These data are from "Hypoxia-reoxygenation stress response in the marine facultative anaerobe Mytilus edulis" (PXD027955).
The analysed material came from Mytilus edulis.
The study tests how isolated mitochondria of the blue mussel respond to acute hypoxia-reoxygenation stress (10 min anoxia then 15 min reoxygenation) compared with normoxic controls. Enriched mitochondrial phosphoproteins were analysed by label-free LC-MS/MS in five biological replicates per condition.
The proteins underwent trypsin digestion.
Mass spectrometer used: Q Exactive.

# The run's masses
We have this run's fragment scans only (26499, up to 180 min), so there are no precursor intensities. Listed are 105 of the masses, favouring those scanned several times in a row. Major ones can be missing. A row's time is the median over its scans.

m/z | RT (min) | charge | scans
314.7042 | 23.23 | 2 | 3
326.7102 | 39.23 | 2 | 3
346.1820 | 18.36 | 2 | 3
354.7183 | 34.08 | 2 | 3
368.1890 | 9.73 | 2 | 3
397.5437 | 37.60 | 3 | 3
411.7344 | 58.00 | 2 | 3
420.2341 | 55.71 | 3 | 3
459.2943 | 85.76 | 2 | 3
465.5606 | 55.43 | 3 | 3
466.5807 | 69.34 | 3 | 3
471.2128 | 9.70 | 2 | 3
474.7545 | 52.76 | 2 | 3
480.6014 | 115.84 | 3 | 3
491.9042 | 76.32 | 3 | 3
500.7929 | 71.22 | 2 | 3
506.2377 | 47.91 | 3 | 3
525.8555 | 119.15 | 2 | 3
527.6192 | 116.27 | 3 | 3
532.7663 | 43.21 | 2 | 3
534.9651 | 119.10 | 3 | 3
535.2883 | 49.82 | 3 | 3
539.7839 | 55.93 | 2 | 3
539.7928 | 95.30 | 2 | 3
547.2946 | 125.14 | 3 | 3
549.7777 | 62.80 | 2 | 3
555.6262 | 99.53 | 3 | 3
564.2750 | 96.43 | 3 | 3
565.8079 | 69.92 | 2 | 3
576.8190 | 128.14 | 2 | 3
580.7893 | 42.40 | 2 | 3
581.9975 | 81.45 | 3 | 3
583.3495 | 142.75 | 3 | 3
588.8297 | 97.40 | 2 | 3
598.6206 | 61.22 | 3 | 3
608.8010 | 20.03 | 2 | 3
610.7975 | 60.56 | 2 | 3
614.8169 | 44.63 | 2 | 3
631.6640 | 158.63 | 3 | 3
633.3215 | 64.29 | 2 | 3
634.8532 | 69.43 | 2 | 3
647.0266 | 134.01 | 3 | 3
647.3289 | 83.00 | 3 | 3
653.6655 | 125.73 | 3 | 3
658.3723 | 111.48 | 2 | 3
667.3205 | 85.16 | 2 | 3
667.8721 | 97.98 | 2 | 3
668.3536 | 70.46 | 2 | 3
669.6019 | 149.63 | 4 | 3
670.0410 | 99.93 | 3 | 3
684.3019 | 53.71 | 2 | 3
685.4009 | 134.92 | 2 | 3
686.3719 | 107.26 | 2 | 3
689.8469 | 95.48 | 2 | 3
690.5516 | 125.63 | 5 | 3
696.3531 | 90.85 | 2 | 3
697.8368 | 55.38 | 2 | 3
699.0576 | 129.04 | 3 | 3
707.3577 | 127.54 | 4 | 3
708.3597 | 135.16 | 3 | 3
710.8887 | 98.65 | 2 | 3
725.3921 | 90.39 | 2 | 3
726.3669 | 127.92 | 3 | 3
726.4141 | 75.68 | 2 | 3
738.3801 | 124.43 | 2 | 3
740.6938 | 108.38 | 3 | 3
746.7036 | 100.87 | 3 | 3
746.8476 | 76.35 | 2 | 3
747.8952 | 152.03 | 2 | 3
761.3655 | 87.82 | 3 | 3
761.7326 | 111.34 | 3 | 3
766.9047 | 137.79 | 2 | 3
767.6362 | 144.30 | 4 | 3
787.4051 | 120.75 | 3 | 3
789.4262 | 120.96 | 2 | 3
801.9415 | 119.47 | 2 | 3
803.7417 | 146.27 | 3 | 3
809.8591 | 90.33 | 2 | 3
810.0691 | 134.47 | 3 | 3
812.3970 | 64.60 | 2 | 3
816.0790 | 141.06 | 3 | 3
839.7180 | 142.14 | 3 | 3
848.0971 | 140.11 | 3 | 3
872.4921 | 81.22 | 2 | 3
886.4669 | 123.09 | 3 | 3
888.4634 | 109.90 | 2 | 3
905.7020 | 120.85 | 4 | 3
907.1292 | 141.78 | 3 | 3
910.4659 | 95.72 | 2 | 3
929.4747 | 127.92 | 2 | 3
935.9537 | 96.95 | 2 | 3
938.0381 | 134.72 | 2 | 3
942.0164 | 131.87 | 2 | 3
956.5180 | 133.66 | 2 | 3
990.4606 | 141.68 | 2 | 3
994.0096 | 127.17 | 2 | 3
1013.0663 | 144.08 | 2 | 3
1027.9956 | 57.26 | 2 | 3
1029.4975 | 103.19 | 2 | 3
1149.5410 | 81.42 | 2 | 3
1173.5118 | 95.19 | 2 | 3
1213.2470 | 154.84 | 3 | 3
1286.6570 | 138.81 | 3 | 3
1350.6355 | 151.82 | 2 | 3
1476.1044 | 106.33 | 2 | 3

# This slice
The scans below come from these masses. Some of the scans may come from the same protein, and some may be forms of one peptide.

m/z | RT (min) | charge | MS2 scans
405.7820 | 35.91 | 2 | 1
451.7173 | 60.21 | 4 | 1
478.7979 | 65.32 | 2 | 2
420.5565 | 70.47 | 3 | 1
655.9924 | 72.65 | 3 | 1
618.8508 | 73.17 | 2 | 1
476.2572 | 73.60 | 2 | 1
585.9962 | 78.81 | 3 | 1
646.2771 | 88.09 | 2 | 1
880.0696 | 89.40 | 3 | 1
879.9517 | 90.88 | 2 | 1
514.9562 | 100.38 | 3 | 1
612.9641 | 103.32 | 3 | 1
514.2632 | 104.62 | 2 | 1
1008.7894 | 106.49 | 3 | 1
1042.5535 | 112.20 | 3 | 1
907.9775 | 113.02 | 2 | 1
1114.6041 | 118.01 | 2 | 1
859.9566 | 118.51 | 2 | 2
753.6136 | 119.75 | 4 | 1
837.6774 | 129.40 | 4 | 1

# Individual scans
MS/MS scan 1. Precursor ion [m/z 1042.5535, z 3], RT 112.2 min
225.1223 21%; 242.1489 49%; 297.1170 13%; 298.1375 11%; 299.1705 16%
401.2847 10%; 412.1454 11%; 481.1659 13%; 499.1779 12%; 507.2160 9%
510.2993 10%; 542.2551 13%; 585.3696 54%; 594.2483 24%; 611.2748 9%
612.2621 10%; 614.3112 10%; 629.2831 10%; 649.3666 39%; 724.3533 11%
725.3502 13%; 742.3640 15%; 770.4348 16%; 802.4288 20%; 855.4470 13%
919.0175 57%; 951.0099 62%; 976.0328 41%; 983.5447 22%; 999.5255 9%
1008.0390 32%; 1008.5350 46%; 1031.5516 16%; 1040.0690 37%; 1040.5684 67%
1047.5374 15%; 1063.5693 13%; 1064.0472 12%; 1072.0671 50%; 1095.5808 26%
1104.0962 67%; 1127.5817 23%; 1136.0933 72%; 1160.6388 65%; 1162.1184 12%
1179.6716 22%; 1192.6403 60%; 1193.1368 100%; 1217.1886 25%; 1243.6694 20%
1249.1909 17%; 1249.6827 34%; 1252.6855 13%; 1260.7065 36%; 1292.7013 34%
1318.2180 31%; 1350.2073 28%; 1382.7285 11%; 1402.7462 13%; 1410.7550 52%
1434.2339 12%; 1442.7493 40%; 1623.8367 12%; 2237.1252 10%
Candidate: LQGQDSLLQQNPSLGFRPVPSVDM[+15.9949]TLIR
P(correct): 99%
Source protein: ATP1B (MEDL_16794, A0A8S3R2X9)
Identified fragments:
- y21++ isotope, 1193.1368
- y20++, 1136.0933
- y19-CH4SO++ isotope, 1040.5684
- y20-CH4SO++, 1104.0962
- y21-CH4SO++, 1160.6388
- y17++, 951.0099
- y21++, 1192.6403
- y17-CH4SO++, 919.0175
- y5-CH4SO, 585.3696
- y26-CH4SO++, 1410.7550
- y19++, 1072.0671
- b2, 242.1489
- y18++ isotope, 1008.5350
- y18-CH4SO++, 976.0328
- y26++, 1442.7493
- y5, 649.3666
- y19-CH4SO++, 1040.0690
- y22++ isotope, 1249.6827
- y23++, 1292.7013
- y18++, 1008.0390
- y24++, 1350.2073
- y20-NH3++, 1127.5817
- y9-CH4SO, 983.5447
- y11-CH4SO, 1179.6716
- b2-NH3, 225.1223
- y14++, 802.4288
- y11, 1243.6694
- y22++, 1249.1909
- y14-CH4SO++, 770.4348
- b19-NH3++, 1031.5516
- b3, 299.1705
- b7, 742.3640
- y9, 1047.5374
- b7-NH3, 725.3502
- b5, 542.2551
- b8, 855.4470
- y19-NH3++, 1063.5693
- y26-NH3++, 1434.2339
- y12-NH3, 1382.7285
- b7-H2O, 724.3533
- b6-NH3, 612.2621
- b6, 629.2831
- y3, 401.2847
- y18-NH3++, 999.5255
- b6-H2O, 611.2748

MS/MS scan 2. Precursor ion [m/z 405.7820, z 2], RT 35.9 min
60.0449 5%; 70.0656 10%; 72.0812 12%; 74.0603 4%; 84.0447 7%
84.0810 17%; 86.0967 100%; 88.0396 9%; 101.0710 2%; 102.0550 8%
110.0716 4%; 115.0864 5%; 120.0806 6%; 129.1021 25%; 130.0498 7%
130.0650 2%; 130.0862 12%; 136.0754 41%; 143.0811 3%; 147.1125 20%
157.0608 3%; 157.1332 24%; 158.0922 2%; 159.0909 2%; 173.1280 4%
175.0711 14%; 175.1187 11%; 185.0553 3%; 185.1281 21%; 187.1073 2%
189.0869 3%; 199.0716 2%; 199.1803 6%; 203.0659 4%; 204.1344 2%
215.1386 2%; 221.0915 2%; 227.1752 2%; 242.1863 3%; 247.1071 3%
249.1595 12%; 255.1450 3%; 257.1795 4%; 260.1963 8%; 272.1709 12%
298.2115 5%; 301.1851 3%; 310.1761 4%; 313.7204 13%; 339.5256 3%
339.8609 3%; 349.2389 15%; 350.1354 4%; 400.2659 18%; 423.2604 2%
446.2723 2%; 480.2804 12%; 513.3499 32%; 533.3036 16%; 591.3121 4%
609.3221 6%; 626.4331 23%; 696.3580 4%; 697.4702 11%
Candidate: LALLKPR
P(correct): 99%
Source protein: TLN (MEDL_3170, A0A8S3PVA1)
Identified fragments:
- imm L/I, 86.0967
- y4, 513.3499
- a2, 157.1332
- y5, 626.4331
- b2, 185.1281
- y3, 400.2659
- imm K-NH3, 84.0810
- y6++, 349.2389
- y5++, 313.7204
- y2, 272.1709
- y6, 697.4702
- y1, 175.1187
- imm P, 70.0656
- int(LL-CO), 199.1803
- b3, 298.2115
- y4++, 257.1795
- int(LK), 242.1863
- y2-NH3, 255.1450
- int(LL), 227.1752
- y1-NH3, 158.0922

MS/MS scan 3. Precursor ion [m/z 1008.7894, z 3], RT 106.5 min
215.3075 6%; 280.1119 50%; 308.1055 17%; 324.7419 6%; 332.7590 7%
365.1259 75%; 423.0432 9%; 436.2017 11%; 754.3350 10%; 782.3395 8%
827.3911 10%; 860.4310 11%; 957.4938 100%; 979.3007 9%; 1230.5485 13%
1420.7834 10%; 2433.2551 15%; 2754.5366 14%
Candidate: C[+57.0215]FGVTPADQDN[+0.9840]IGDFEYHPPQGFHFK
P(correct): 30%
Not ruled out: C[+57.0215]FGVTPADQDNIGDFEYHPPQGFHFK isolated at M+1 (prob. 25%); C[+57.0215]FGVTPADQ[+0.9840]DNIGDFEYHPPQGFHFK (prob. 5%)
Source protein: ATP1B (MEDL_16794, A0A8S3R2X9), if the peptide is right
Identified fragments, taking the likeliest candidate:
- y8, 957.4938
- b3, 365.1259
- a2, 280.1119
- b2, 308.1055
- y21++, 1230.5485
- y7, 860.4310

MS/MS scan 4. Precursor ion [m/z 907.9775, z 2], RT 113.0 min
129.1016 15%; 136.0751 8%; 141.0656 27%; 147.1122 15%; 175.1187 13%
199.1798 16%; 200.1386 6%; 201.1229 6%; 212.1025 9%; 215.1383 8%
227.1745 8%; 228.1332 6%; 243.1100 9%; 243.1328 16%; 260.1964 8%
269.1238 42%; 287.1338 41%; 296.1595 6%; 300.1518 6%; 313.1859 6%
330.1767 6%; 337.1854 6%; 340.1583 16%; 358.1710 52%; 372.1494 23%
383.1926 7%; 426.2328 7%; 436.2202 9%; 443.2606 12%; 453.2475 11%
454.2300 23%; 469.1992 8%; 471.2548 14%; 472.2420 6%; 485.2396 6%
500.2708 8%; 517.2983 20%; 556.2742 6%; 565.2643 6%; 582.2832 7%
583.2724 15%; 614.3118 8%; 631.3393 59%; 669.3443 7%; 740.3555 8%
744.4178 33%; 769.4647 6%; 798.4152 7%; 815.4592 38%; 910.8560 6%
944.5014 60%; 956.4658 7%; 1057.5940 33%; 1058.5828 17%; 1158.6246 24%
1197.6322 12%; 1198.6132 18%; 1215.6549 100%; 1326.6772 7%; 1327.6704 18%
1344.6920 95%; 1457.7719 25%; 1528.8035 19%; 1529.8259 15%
Candidate: GTQALEGTIEAINQEIK
P(correct): 99%
Source protein: TLN (MEDL_3170, A0A8S3PVA1)
Identified fragments:
- y11, 1215.6549
- y12, 1344.6920
- y8, 944.5014
- y5, 631.3393
- b4, 358.1710
- b3-H2O, 269.1238
- b3, 287.1338
- y7, 815.4592
- y9, 1057.5940
- y6, 744.4178
- b2-H2O, 141.0656
- y13, 1457.7719
- y10, 1158.6246
- b5-NH3, 454.2300
- int(NQE), 372.1494
- y4, 517.2983
- y14, 1528.8035
- y12-NH3, 1327.6704
- b4-H2O, 340.1583
- int(LE), 243.1328
- y1-H2O, 129.1016
- b6-NH3, 583.2724
- y1, 147.1122
- b5, 471.2548
- a5, 443.2606
- y11-H2O, 1197.6322
- b5-H2O, 453.2475
- int(NQ), 243.1100
- y5-NH3, 614.3118
- y2, 260.1964
- y4-NH3, 500.2708
- int(TI), 215.1383
- b8-H2O, 740.3555
- y12-H2O, 1326.6772
- b6-H2O, 582.2832
- a4, 330.1767
- int(LEG), 300.1518
- int(QAL), 313.1859
- int(IN), 228.1332
- int(IN-CO), 200.1386

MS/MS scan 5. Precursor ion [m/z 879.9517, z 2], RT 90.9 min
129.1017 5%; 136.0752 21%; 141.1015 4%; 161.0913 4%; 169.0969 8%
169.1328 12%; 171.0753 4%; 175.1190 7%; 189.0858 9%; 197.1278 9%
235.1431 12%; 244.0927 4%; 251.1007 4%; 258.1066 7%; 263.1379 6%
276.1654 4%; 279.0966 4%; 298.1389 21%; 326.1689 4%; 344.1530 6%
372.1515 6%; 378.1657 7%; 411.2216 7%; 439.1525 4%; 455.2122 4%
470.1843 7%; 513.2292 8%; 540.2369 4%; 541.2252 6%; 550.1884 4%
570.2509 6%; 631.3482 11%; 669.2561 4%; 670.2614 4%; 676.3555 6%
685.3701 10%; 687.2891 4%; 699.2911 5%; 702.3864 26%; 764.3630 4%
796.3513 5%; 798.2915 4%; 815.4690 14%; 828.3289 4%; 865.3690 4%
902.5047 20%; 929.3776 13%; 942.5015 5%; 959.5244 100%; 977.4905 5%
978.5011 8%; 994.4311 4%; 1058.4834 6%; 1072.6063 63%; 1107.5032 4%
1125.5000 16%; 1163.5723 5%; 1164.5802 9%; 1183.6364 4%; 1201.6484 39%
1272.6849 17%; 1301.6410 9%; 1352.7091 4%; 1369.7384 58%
Candidate: STSNPAELGSLANQLTR
P(correct): 99%
Source protein: TLN (MEDL_3170, A0A8S3PVA1)
Identified fragments:
- y9, 959.5244
- y10, 1072.6063
- y13, 1369.7384
- y11, 1201.6484
- y6, 702.3864
- int(PAE), 298.1389
- y8, 902.5047
- y12, 1272.6849
- y7, 815.4690
- y5, 631.3482
- y13++, 685.3701
- b2, 189.0858
- int(PA), 169.0969
- y1, 175.1190
- b3-H2O, 258.1066
- int(PAEL), 411.2216
- b5-NH3, 470.1843
- b4-H2O, 372.1515
- b6-NH3, 541.2252
- y9-NH3, 942.5015
- b7-NH3, 670.2614
- y11-H2O, 1183.6364
- int(PA-CO), 141.1015
- b7, 687.2891
- y2, 276.1654
- a2, 161.0913
- b2-H2O, 171.0753
- y13-NH3, 1352.7091
- b6-H2O, 540.2369

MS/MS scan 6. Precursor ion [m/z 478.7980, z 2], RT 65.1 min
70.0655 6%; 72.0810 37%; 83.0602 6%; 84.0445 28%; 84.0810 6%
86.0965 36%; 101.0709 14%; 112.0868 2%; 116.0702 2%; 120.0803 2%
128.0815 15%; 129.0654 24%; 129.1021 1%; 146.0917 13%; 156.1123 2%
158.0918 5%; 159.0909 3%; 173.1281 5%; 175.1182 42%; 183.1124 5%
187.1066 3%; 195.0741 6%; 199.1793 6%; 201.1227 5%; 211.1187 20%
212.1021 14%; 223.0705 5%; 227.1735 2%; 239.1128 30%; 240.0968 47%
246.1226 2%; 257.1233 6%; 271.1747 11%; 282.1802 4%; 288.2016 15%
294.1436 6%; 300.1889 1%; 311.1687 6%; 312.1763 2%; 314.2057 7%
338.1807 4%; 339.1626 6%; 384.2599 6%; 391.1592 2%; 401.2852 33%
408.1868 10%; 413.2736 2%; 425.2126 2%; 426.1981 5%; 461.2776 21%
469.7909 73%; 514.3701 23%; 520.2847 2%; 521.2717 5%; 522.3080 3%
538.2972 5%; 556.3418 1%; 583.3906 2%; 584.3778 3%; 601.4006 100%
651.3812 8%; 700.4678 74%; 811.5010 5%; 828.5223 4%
Candidate: QQVSLLIR
P(correct): 99%
Source protein: PHB2 (MEDL_23661, A0A8S3RSP0)
Identified fragments:
- y5, 601.4006
- y6, 700.4678
- prec-H2O++, 469.7909
- b2-NH3, 240.0968
- y1, 175.1182
- imm V, 72.0810
- imm L/I, 86.0965
- y3, 401.2852
- b2-H2O, 239.1128
- imm Q-NH3, 84.0445
- y4, 514.3701
- y2, 288.2016
- a1, 101.0709
- y2-NH3, 271.1747
- b6-H2O, 651.3812
- int(SLL), 314.2057
- y3-NH3, 384.2599
- b3-NH3, 339.1626
- b2, 257.1233
- int(LL-CO), 199.1793
- b5-H2O, 538.2972
- int(SL), 201.1227
- int(SL-CO), 173.1281
- b4-NH3, 426.1981
- y7-NH3, 811.5010
- int(SL-H2O), 183.1124
- y1-NH3, 158.0918
- int(VSL-H2O), 282.1802
- y7, 828.5223
- b3-H2O, 338.1807
- int(VS), 187.1066
- y5-NH3, 584.3778
- b4-H2O, 425.2126
- int(LL), 227.1735
- int(VSLL), 413.2736
- y5-H2O, 583.3906
- imm R-NH3, 112.0868
- int(VSL), 300.1889

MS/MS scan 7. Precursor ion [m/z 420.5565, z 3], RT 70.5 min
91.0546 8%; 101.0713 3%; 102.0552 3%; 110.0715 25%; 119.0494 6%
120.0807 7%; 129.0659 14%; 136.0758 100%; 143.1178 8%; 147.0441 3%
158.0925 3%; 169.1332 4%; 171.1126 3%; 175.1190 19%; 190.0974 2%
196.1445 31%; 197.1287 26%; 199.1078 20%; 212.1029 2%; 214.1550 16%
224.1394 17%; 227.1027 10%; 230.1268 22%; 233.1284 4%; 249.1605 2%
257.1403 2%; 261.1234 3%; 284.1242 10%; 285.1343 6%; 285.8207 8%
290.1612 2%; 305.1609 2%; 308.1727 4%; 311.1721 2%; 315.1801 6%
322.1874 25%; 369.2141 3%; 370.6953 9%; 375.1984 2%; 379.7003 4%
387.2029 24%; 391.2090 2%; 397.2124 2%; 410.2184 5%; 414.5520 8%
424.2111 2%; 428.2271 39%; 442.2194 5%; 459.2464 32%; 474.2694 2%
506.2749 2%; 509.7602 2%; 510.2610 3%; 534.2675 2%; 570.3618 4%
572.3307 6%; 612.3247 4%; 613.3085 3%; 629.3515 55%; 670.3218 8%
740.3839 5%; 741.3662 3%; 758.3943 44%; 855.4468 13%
Candidate: QIYPEGLHFR
P(correct): 99%
Source protein: PHB2 (MEDL_23661, A0A8S3RSP0)
Identified fragments:
- imm Y, 136.0758
- y5, 629.3515
- y6, 758.3943
- y7++, 428.2271
- y3, 459.2464
- y2, 322.1874
- imm H, 110.0715
- b3-H2O, 387.2029
- y3++, 230.1268
- int(PE-CO), 199.1078
- y1, 175.1190
- b2-H2O, 224.1394
- a2, 214.1550
- y7, 855.4468
- int(PE), 227.1027
- int(PEG), 284.1242
- y6-H2O++, 370.6953
- prec-H2O+++, 414.5520
- int(GL-CO), 143.1178
- b6-H2O, 670.3218
- y7+++, 285.8207
- imm F, 120.0807
- y4, 572.3307
- y5++, 315.1801
- int(HF), 285.1343
- y6-H2O, 740.3839
- y3-NH3, 442.2194
- y5-NH3, 612.3247
- int(GLH), 308.1727
- int(YP-CO), 233.1284
- y6++, 379.7003
- y6-NH3, 741.3662
- a1, 101.0713
- y1-NH3, 158.0925
- imm E, 102.0552
- int(YP), 261.1234
- int(GL), 171.1126
- y2-NH3, 305.1609
- b9-H2O++, 534.2675
- y8++, 509.7602
- int(HF-CO), 257.1403

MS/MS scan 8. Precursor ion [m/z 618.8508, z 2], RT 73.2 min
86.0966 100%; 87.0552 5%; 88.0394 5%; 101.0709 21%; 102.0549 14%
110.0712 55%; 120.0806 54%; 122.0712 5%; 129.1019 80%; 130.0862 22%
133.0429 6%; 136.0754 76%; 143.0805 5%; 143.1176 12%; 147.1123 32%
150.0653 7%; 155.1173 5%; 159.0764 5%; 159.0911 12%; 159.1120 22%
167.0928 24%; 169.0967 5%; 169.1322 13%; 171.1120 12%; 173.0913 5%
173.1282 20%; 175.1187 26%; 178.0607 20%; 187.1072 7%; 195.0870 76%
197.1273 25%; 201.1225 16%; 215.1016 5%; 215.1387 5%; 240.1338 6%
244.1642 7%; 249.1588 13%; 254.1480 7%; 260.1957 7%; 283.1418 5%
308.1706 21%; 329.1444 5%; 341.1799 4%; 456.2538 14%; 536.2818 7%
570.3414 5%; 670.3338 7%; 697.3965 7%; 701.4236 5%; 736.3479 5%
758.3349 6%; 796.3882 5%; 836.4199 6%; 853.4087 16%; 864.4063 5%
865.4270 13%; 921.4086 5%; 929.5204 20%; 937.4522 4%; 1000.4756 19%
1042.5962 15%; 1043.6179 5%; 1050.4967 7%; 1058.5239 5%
Candidate: GHLEVAEQLLK
P(correct): 99%
Source protein: Ankyrin repeat domain-containing protein 29 (MEDL_59007, A0A8S3UN14)
Identified fragments:
- imm L/I, 86.0966
- y1-H2O, 129.1019
- b2, 195.0870
- imm H, 110.0712
- y1, 147.1123
- a2, 167.0928
- y1-NH3, 130.0862
- b3, 308.1706
- imm Q, 101.0709
- y8, 929.5204
- y9, 1042.5962
- imm E, 102.0549
- b5, 536.2818
- y2, 260.1957
- a8, 836.4199
- b7, 736.3479
- int(AEQ), 329.1444
- y6, 701.4236
- b8, 864.4063

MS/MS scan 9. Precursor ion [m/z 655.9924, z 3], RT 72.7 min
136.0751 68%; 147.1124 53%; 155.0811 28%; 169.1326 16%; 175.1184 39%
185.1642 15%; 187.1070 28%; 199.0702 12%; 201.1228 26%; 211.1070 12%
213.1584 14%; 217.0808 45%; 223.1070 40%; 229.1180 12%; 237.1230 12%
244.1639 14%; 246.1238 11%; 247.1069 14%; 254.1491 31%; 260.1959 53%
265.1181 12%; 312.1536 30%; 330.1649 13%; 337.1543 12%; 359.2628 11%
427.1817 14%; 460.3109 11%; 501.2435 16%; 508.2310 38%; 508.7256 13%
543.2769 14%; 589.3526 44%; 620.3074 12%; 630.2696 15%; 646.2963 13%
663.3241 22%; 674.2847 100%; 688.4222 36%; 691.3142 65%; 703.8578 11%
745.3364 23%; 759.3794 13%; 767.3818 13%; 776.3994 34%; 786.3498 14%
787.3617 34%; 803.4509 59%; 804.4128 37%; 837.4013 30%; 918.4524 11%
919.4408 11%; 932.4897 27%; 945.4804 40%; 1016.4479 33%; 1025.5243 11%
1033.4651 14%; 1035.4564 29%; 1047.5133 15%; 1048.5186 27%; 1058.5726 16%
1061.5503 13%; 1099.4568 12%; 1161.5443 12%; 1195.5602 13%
Candidate: QYRENINDEDVETVLK isolated at M+1
P(correct): 99%
Source protein: Large ribosomal subunit protein bL19m (MEDL_9361, A0A8S3QL13)
Identified fragments:
- b5-NH3, 674.2847
- imm Y, 136.0751
- b5, 691.3142
- y7, 803.4509
- y1, 147.1124
- y2, 260.1959
- y5, 589.3526
- b8-H2O++, 508.2310
- y6, 688.4222
- b8-NH3, 1016.4479
- int(VET-H2O), 312.1536
- y8, 932.4897
- y9 isotope, 1048.5186
- int(TV), 201.1228
- y9, 1047.5133
- b10-H2O++, 630.2696
- int(VL-CO), 185.1642
- b8, 1033.4651
- int(VL), 213.1584
- int(VET), 330.1649
- b8-NH3++, 508.7256
- int(VE-H2O), 211.1070
- b5-H2O++, 337.1543
- int(VE), 229.1180
- y4, 460.3109
- y3, 359.2628

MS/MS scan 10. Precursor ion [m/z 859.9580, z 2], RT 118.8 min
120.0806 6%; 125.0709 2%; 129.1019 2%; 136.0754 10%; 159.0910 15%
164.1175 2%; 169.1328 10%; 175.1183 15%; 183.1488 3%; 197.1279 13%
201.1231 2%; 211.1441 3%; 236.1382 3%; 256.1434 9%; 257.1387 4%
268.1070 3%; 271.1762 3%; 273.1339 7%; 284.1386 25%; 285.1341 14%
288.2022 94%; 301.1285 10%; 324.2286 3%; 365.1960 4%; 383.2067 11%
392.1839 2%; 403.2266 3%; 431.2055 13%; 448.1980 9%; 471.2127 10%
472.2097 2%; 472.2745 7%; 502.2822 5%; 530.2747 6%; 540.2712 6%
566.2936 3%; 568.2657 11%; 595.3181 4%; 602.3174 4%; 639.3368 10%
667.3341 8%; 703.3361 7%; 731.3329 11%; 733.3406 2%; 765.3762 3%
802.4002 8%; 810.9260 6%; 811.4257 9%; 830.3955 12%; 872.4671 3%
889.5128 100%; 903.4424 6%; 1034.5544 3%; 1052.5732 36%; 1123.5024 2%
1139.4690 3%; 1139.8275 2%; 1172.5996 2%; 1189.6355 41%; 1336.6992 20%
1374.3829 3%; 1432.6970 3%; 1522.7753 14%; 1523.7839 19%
Candidate: VPWFHYPIIYDIR
P(correct): 99%
Source protein: PHB2 (MEDL_23661, A0A8S3RSP0)
Identified fragments:
- y7, 889.5128
- y2, 288.2022
- y9, 1189.6355
- y8, 1052.5732
- int(PW), 284.1386
- y10, 1336.6992
- y11 isotope, 1523.7839
- y1, 175.1183
- imm W, 159.0910
- int(FH), 285.1341
- y11, 1522.7753
- int(PWF), 431.2055
- b2, 197.1279
- b6, 830.3955
- int(PWFHY), 731.3329
- b3, 383.2067
- int(PWFH), 568.2657
- int(HY), 301.1285
- a5, 639.3368
- a2, 169.1328
- imm Y, 136.0754
- int(WFH), 471.2127
- int(PW-CO), 256.1434
- int(FHY), 448.1980
- b5, 667.3341
- a6, 802.4002
- int(HY-CO), 273.1339
- b4, 530.2747
- imm F, 120.0806
- a4, 502.2822
- y9++, 595.3181
- int(FH-CO), 257.1387
- int(PIIYD), 602.3174
- b3-H2O, 365.1960
- int(PII), 324.2286
- y2-NH3, 271.1762
- y4, 566.2936
- int(PI-CO), 183.1488
- y3, 403.2266
- y8-H2O, 1034.5544
- int(PI), 211.1441
- y9-NH3, 1172.5996

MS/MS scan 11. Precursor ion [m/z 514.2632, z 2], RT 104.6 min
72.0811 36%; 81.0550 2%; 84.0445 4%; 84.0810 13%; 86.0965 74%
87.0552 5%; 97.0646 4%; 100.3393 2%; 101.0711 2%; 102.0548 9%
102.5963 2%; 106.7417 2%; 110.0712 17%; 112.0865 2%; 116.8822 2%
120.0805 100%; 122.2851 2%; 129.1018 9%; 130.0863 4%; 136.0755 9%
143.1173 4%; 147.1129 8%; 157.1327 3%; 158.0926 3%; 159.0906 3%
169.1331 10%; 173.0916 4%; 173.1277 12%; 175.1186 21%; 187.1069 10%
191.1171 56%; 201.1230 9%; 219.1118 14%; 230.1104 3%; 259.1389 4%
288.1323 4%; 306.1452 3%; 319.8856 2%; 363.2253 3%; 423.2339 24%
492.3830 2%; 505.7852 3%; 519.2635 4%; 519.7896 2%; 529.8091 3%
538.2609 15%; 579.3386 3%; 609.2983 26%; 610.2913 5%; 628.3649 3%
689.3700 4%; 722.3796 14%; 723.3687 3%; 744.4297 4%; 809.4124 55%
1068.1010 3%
Candidate: AFSLADFTR
P(correct): 99%
Source protein: PH domain-containing protein (MEDL_13056, A0A8S3QRT7)
Identified fragments:
- imm F, 120.0805
- imm L/I, 86.0965
- a2, 191.1171
- y7, 809.4124
- y5, 609.2983
- y3, 423.2339
- y1, 175.1186
- y4, 538.2609
- b2, 219.1118
- y6, 722.3796
- int(SL-CO), 173.1277
- int(SL), 201.1230
- b3-H2O, 288.1323
- y2-NH3, 259.1389
- y1-NH3, 158.0926
- b3, 306.1452
- imm R-NH3, 112.0865

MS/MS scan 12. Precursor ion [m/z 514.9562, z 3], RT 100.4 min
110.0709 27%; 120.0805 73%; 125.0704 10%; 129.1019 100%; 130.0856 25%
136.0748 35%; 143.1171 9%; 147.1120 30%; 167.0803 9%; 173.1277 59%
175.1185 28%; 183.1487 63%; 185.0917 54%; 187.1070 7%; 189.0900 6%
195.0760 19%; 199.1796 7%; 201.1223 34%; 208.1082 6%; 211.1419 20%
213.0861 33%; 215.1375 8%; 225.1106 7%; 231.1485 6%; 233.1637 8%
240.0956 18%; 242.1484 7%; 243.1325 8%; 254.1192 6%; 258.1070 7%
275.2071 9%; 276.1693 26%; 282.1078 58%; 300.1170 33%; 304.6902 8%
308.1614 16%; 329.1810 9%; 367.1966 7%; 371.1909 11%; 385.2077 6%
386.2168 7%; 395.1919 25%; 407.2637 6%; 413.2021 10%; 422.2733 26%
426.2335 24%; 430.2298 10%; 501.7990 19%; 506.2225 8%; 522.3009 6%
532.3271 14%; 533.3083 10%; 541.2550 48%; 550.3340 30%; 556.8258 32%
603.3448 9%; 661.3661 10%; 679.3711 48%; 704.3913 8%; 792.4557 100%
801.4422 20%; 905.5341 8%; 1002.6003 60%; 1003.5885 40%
Candidate: DPSIQPILEQFKK
P(correct): 99%
Source protein: PrlC (MEDL_37954, A0A8S3SVN8)
Identified fragments:
- y6, 792.4557
- y1-H2O, 129.1019
- imm F, 120.0805
- int(PI-CO), 183.1487
- y8, 1002.6003
- int(SI-CO), 173.1277
- b3-H2O, 282.1078
- a2, 185.0917
- b5, 541.2550
- y5, 679.3711
- int(SI), 201.1223
- b3, 300.1170
- b2, 213.0861
- y9-H2O++, 556.8258
- y1, 147.1120
- y4, 550.3340
- y3, 422.2733
- int(FK), 276.1693
- y1-NH3, 130.0856
- b4-H2O, 395.1919
- int(PSIQ), 426.2335
- int(PI), 211.1419
- y8++, 501.7990
- b2-H2O, 195.0760
- int(EQ-H2O), 240.0956
- int(LEQ), 371.1909
- b4, 413.2021
- y5-H2O, 661.3661
- y4-NH3, 533.3083
- int(SIQ), 329.1810
- y2, 275.2071
- int(LE), 243.1325
- int(LE-CO), 215.1375
- y7, 905.5341
- int(IQ), 242.1484
- int(EQ), 258.1070
- a4, 385.2077

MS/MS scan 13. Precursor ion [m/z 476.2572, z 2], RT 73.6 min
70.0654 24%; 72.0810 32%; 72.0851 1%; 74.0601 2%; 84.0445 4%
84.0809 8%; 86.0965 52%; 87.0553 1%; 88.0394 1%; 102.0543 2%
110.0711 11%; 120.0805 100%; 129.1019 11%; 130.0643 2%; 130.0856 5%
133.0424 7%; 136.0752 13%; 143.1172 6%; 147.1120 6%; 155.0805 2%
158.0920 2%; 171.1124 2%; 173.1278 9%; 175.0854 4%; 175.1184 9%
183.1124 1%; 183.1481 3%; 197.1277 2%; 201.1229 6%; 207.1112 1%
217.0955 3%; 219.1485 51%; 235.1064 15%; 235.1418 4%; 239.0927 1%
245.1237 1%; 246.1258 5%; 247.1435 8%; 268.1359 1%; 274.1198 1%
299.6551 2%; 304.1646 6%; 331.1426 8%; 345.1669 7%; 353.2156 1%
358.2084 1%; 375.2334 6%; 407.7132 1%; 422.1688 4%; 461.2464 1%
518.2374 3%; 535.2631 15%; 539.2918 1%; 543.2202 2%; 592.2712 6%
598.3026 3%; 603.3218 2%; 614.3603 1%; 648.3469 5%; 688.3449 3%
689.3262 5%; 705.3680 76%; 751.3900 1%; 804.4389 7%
Candidate: FVGLC[+57.0215]ISR
P(correct): 99%
Source protein: Large ribosomal subunit protein bL19m (MEDL_9361, A0A8S3QL13)
Identified fragments:
- imm F, 120.0805
- y6, 705.3680
- imm L/I, 86.0965
- a2, 219.1485
- imm V, 72.0810
- y4, 535.2631
- int(IS-CO), 173.1278
- y1, 175.1184
- b2, 247.1435
- int(GLC[+57.0215]), 331.1426
- y7, 804.4389
- imm C(cam), 133.0424
- int(GL-CO), 143.1172
- int(IS), 201.1229
- b3, 304.1646
- y3, 375.2334
- y5, 648.3469
- int(LC[+57.0215]-CO), 246.1258
- y4-NH3, 518.2374
- y6-NH3, 688.3449
- int(GL), 171.1124
- y1-NH3, 158.0920
- int(IS-H2O), 183.1124
- int(LC[+57.0215]), 274.1198
- y2-NH3, 245.1237
- y3-NH3, 358.2084
- y4++, 268.1359

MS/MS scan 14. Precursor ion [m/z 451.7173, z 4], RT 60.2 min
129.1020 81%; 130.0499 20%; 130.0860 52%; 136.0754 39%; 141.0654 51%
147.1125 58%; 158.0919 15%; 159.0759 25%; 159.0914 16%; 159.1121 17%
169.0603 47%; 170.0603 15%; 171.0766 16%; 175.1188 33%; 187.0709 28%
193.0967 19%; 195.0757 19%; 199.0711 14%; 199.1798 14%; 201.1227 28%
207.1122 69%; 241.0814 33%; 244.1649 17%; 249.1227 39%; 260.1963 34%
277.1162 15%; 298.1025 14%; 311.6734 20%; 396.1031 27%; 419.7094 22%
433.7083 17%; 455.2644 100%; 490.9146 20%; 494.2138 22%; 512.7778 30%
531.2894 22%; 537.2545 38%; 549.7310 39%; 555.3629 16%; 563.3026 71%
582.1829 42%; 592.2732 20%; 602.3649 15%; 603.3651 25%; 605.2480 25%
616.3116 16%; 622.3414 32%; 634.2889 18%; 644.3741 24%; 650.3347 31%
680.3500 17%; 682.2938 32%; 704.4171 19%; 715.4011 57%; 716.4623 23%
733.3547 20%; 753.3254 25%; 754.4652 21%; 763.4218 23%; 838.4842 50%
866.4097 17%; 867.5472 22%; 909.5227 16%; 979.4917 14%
Candidate: EGEESFTDHRENILK
P(correct): 99%
Source protein: TLN (MEDL_3170, A0A8S3PVA1)
Identified fragments:
- y7++, 455.2644
- y1-H2O, 129.1020
- y9++, 563.3026
- y1, 147.1125
- y1-NH3, 130.0860
- b2-H2O, 169.0603
- int(HREN), 537.2545
- y2, 260.1963
- y8++, 512.7778
- b2, 187.0709
- a2, 159.0759
- y11++, 680.3500
- y4++, 244.1649
- y7, 909.5227
- b3-H2O, 298.1025

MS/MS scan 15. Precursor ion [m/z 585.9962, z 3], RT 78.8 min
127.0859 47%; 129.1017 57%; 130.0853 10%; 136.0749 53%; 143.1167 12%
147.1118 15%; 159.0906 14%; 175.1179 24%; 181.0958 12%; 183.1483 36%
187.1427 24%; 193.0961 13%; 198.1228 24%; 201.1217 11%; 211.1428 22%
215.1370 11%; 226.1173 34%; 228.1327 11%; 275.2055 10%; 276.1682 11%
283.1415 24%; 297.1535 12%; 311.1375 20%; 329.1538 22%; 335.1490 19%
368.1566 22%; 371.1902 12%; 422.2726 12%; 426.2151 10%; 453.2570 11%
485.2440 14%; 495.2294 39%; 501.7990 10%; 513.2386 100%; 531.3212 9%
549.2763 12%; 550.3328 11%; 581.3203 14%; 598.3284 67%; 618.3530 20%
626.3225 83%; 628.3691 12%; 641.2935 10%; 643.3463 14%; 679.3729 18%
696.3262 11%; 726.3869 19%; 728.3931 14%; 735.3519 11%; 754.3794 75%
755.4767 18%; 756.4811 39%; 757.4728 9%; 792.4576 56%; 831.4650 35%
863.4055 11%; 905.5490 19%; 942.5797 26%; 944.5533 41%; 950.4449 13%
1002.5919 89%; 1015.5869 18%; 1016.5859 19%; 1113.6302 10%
Against scan 12, the neutral mass is about 213.12 Da heavier. Recurring here: that scan's y1, y2, y3, y4, y5, y6, y8 and y8++. Shifted by that mass: scan 12's b3 to 513.2386 (b5 here), b4 to 626.3225 (b6 here), b5 to 754.3794 (b7 here).
Candidate: GRDPSIQPILEQFKK
P(correct): 99%
Source protein: PrlC (MEDL_37954, A0A8S3SVN8)
Identified fragments:
- b5, 513.2386
- y8, 1002.5919
- b6, 626.3225
- b7, 754.3794
- a6, 598.3284
- y1-H2O, 129.1017
- y6, 792.4576
- b5-H2O, 495.2294
- b3, 329.1538
- a7, 726.3869
- y5, 679.3729
- y1, 147.1118
- int(PILEQF), 728.3931
- a5, 485.2440
- int(LEQ), 371.1902
- y3, 422.2726
- y4, 550.3328
- y8++, 501.7990
- y2, 275.2055
- y9-NH3, 1113.6302
- y1-NH3, 130.0853

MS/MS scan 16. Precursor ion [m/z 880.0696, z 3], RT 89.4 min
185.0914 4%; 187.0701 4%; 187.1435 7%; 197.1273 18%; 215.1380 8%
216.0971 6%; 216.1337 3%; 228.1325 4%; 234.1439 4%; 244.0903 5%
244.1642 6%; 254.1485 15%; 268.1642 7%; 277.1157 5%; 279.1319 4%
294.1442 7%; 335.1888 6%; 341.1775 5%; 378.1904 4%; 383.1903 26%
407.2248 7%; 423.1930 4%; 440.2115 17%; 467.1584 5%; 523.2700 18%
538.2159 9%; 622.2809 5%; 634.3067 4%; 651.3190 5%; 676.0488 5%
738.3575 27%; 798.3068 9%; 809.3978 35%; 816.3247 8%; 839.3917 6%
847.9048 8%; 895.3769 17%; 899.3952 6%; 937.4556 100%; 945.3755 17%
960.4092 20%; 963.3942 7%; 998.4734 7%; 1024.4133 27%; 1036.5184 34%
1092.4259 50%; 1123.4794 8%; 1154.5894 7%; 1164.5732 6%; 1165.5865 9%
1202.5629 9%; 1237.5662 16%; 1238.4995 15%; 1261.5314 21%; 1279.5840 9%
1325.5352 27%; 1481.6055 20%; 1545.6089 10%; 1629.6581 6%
Candidate: VTM[+15.9949]M[+15.9949]ASYFEPVADGAVGAASQSTTSK
P(correct): 90%
Source protein: TLN (MEDL_3170, A0A8S3PVA1)
Identified fragments:
- y10, 937.4556
- b9, 1092.4259
- y8, 809.3978
- y11, 1036.5184
- y7, 738.3575
- int(PVAD), 383.1903
- y25-NH3++, 1261.5314
- int(PV), 197.1273
- y5, 523.2700
- int(PVADG), 440.2115
- b8-H2O, 945.3755
- y14, 1279.5840
- y13 isotope, 1165.5865
- b7-H2O, 798.3068
- b7, 816.3247
- b8, 963.3942
- int(PVA), 268.1642
- y13, 1164.5732
- y3, 335.1888
- int(SQ), 216.0971
- b8-CH4SO, 899.3952
- int(TM[+15.9949]M[+15.9949]A), 467.1584
- y6, 651.3190
- int(ADG), 244.0903
- int(FE), 277.1157
- y6-NH3, 634.3067
- y2, 234.1439
- int(AD), 187.0701
- int(GAV), 228.1325
- y2-H2O, 216.1337

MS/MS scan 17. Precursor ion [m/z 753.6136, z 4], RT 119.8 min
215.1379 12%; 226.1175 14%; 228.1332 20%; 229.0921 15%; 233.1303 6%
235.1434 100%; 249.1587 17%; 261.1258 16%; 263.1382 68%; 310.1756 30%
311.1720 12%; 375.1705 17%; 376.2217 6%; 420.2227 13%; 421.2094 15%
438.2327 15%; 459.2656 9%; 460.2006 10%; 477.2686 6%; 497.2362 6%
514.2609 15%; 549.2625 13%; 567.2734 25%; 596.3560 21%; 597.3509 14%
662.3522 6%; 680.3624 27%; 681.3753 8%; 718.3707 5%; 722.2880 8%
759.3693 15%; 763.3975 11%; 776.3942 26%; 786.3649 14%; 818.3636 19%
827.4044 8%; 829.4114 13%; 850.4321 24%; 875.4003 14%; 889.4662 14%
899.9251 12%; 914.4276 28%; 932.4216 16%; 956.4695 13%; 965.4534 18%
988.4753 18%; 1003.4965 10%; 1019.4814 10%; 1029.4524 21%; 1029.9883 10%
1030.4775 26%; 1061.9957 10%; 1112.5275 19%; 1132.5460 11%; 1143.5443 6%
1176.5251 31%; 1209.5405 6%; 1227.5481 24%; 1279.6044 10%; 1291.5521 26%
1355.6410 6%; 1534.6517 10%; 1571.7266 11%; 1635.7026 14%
Candidate: VYLTANNLM[+15.9949]LNITDKDFDSM[+15.9949]LEQYK
P(correct): 99%
Source protein: PHB2 (MEDL_23661, A0A8S3RSP0)
Identified fragments:
- a2, 235.1434
- b2, 263.1382
- y9, 1176.5251
- y2, 310.1756
- y7, 914.4276
- y5, 680.3624
- b7, 776.3942
- y10, 1291.5521
- y4, 567.2734
- y7-CH4SO, 850.4321
- y10-CH4SO, 1227.5481
- y8, 1029.4524
- int(NL), 228.1332
- y9-CH4SO, 1112.5275
- y13++, 818.3636
- y16++, 988.4753
- y8-CH4SO, 965.4534
- int(NLM[+15.9949]), 375.1705
- int(LM[+15.9949]), 261.1258
- y3-NH3, 421.2094
- y3, 438.2327
- b7-NH3, 759.3693
- int(NN), 229.0921
- y13, 1635.7026
- y13-CH4SO++, 786.3649
- b8, 889.4662
- y3-H2O, 420.2227
- y16-CH4SO++, 956.4695
- y4-H2O, 549.2625
- int(LT), 215.1379
- y6-CH4SO, 763.3975
- y13-CH4SO, 1571.7266
- y12, 1534.6517
- int(TDKD), 460.2006
- y17++, 1061.9957
- y17-CH4SO++, 1029.9883
- b9-NH3, 1019.4814
- b4-H2O, 459.2656
- y6, 827.4044
- b3, 376.2217
- b6, 662.3522
- int(LM[+15.9949]-CO), 233.1303
- b4, 477.2686
- y11-CH4SO, 1355.6410

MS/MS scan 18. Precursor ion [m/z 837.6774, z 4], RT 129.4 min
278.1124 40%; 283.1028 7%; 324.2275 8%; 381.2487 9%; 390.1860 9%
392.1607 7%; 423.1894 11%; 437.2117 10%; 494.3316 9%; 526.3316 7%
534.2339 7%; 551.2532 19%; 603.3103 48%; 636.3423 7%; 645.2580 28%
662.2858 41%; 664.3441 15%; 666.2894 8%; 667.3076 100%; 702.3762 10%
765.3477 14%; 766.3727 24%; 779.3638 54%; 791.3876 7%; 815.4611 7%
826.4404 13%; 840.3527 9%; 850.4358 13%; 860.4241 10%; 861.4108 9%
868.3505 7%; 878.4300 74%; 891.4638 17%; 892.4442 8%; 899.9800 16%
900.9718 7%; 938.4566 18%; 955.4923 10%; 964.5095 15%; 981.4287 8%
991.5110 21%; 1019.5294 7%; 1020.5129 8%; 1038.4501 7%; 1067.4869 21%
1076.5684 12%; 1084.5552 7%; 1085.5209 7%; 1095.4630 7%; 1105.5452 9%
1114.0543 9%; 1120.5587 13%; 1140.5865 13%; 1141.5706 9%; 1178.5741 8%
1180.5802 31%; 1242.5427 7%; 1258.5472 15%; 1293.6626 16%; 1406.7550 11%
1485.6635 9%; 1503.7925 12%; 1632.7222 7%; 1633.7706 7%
Candidate: unassigned

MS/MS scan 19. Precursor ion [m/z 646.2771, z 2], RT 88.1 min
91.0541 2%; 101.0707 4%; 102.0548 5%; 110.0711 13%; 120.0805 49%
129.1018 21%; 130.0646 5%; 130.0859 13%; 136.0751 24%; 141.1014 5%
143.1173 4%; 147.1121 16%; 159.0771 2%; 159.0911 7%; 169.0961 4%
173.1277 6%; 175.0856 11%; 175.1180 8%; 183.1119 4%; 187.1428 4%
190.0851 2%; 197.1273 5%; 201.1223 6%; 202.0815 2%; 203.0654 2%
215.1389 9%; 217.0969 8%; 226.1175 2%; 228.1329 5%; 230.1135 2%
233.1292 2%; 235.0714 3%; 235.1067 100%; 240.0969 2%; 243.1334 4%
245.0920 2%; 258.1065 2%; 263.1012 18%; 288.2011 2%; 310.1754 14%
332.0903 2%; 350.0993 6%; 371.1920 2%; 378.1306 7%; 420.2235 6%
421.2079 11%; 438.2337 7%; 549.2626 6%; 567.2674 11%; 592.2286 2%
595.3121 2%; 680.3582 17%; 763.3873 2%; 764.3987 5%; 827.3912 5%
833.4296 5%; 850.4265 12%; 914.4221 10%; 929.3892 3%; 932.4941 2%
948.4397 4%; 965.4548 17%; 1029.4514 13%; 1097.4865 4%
Relative to scan 17, this peptide measures about 1719.89 Da lighter. Shared peaks include scan 17's y2, y3, y4, y5, y6, y7 and y8.
Candidate: DFDSM[+15.9949]LEQYK
P(correct): 99%
Source protein: PHB2 (MEDL_23661, A0A8S3RSP0)
Identified fragments:
- a2, 235.1067
- imm F, 120.0805
- imm Y, 136.0751
- y1-H2O, 129.1018
- b2, 263.1012
- y8-CH4SO, 965.4548
- y5, 680.3582
- y1, 147.1121
- y2, 310.1754
- y1-NH3, 130.0859
- y8, 1029.4514
- y7-CH4SO, 850.4265
- y4, 567.2674
- y3-NH3, 421.2079
- y7, 914.4221
- int(LE-CO), 215.1389
- b3, 378.1306
- y3, 438.2337
- y3-H2O, 420.2235
- y4-H2O, 549.2626
- int(DSM[+15.9949]), 350.0993
- y6, 827.3912
- imm E, 102.0548
- imm Q, 101.0707
- int(LE), 243.1334
- int(SM[+15.9949]), 235.0714
- int(EQ-CO), 230.1135
- int(DSM[+15.9949]-H2O), 332.0903
- int(LEQ), 371.1920
- int(EQ-H2O), 240.0969
- int(DS), 203.0654
- int(EQ), 258.1065
- b2-H2O, 245.0920

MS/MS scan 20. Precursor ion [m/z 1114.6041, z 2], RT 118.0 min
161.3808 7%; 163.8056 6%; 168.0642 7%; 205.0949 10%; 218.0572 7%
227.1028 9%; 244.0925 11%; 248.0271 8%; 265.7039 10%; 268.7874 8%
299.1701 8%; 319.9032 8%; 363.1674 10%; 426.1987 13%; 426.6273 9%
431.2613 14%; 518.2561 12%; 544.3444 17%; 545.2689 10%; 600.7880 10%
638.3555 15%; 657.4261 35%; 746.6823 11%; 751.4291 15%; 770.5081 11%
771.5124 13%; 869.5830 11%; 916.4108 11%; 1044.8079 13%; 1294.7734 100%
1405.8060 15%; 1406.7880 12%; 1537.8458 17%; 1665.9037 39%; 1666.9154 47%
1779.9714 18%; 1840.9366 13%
Candidate: FGASSLGADQPEAQVLLINAVK
P(correct): 90%
Source protein: TLN (MEDL_3170, A0A8S3PVA1)
Identified fragments:
- y12, 1294.7734
- y16 isotope, 1666.9154
- y16, 1665.9037
- y6, 657.4261
- y14, 1537.8458
- y5, 544.3444
- y13-NH3, 1405.8060
- y4, 431.2613
- int(QPEA), 426.1987
- int(DQ), 244.0925
- y8, 869.5830
- y7, 770.5081
- b10-H2O, 916.4108
- b2, 205.0949
- b4, 363.1674
- b6-H2O, 545.2689
- int(PE), 227.1028
- int(AQV), 299.1701

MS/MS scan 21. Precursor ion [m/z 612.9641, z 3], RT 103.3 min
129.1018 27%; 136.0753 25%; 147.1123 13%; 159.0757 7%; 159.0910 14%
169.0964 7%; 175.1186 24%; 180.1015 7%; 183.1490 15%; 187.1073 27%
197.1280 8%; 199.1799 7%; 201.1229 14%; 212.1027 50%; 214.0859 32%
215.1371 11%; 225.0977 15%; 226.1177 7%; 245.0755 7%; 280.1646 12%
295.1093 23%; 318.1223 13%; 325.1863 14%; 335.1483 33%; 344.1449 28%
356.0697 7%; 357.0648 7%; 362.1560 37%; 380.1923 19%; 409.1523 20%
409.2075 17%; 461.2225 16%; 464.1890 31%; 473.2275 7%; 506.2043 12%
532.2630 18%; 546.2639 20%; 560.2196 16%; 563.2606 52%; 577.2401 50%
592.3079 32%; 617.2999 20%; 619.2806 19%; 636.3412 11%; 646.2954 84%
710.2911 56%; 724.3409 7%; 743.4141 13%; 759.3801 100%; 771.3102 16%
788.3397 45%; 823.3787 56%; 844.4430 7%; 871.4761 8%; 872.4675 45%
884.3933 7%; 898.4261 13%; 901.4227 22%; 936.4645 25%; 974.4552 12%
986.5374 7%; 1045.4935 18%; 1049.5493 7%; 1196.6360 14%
Candidate: FM[+15.9949]NPAPNILIM[+15.9949]VEC[+57.0215]R
P(correct): 99%
Source protein: ATP1B (MEDL_16794, A0A8S3R2X9)
Identified fragments:
- y6-CH4SO, 759.3801
- y5-CH4SO, 646.2954
- y6, 823.3787
- y5, 710.2911
- y4, 563.2606
- b5, 577.2401
- b7, 788.3397
- y7-CH4SO, 872.4675
- y2, 335.1483
- y3, 464.1890
- y7, 936.4645
- y1, 175.1186
- b2, 295.1093
- b8, 901.4227
- b3, 409.1523
- int(NPAP), 380.1923
- b7-NH3, 771.3102
- b5-NH3, 560.2196
- y10-CH4SO, 1196.6360
- int(PNI), 325.1863
- y2-NH3, 318.1223
- b4, 506.2043
- b7-CH4SO, 724.3409
- b8-NH3, 884.3933
- y8, 1049.5493

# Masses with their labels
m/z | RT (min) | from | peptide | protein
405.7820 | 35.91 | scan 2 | LALLKPR | TLN (A0A8S3PVA1)
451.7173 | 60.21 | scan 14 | EGEESFTDHRENILK | TLN (A0A8S3PVA1)
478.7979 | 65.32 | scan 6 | QQVSLLIR | PHB2 (A0A8S3RSP0)
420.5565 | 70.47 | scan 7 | QIYPEGLHFR | PHB2 (A0A8S3RSP0)
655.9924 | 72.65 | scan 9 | QYRENINDEDVETVLK isolated at M+1 | Large ribosomal subunit protein bL19m (A0A8S3QL13)
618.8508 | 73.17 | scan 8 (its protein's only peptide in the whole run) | GHLEVAEQLLK | Ankyrin repeat domain-containing protein 29 (A0A8S3UN14) (rests on one peptide)
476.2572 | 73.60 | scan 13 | FVGLC[+57.0215]ISR | Large ribosomal subunit protein bL19m (A0A8S3QL13)
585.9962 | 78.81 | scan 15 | GRDPSIQPILEQFKK | PrlC (A0A8S3SVN8)
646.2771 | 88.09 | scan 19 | DFDSM[+15.9949]LEQYK | PHB2 (A0A8S3RSP0)
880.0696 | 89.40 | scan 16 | VTM[+15.9949]M[+15.9949]ASYFEPVADGAVGAASQSTTSK | TLN (A0A8S3PVA1)
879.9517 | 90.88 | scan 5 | STSNPAELGSLANQLTR | TLN (A0A8S3PVA1)
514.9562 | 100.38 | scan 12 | DPSIQPILEQFKK | PrlC (A0A8S3SVN8)
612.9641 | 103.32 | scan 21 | FM[+15.9949]NPAPNILIM[+15.9949]VEC[+57.0215]R | ATP1B (A0A8S3R2X9)
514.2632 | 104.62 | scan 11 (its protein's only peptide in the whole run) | AFSLADFTR | PH domain-containing protein (A0A8S3QRT7) (rests on one peptide)
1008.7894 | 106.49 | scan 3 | C[+57.0215]FGVTPADQDN[+0.9840]IGDFEYHPPQGFHFK (only a guess) | ATP1B (A0A8S3R2X9), if the peptide is right
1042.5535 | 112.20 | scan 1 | LQGQDSLLQQNPSLGFRPVPSVDM[+15.9949]TLIR | ATP1B (A0A8S3R2X9)
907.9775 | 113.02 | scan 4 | GTQALEGTIEAINQEIK | TLN (A0A8S3PVA1)
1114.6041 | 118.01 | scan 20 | FGASSLGADQPEAQVLLINAVK | TLN (A0A8S3PVA1)
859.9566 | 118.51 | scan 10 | VPWFHYPIIYDIR | PHB2 (A0A8S3RSP0)
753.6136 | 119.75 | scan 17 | VYLTANNLM[+15.9949]LNITDKDFDSM[+15.9949]LEQYK | PHB2 (A0A8S3RSP0)
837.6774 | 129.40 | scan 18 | unknown | -

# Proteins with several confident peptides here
- Scans 1 and 21: 2 peptides of ATP1B (MEDL_16794, A0A8S3R2X9). These scans cover residues 85-112 and 274-288 of its 312 residues. Scan 3 may belong here too.
- Scans 2, 4, 5, 14, 16 and 20: 6 peptides of TLN (MEDL_3170, A0A8S3PVA1). These scans cover residues 116-141, 259-275, 391-405, 448-469, 526-542 and 723-729 of its 944 residues.
- Scans 6, 7, 10, 17 and 19: 5 peptides of PHB2 (MEDL_23661, A0A8S3RSP0). These scans cover residues 59-81, 155-162 and 340-364 of its 367 residues.
- Scans 9 and 13: 2 peptides of Large ribosomal subunit protein bL19m (MEDL_9361, A0A8S3QL13). These scans cover residues 129-136 and 267-282 of its 299 residues.
- Scans 12 and 15: 2 peptides of PrlC (MEDL_37954, A0A8S3SVN8). These scans cover residues 400-414 of its 425 residues.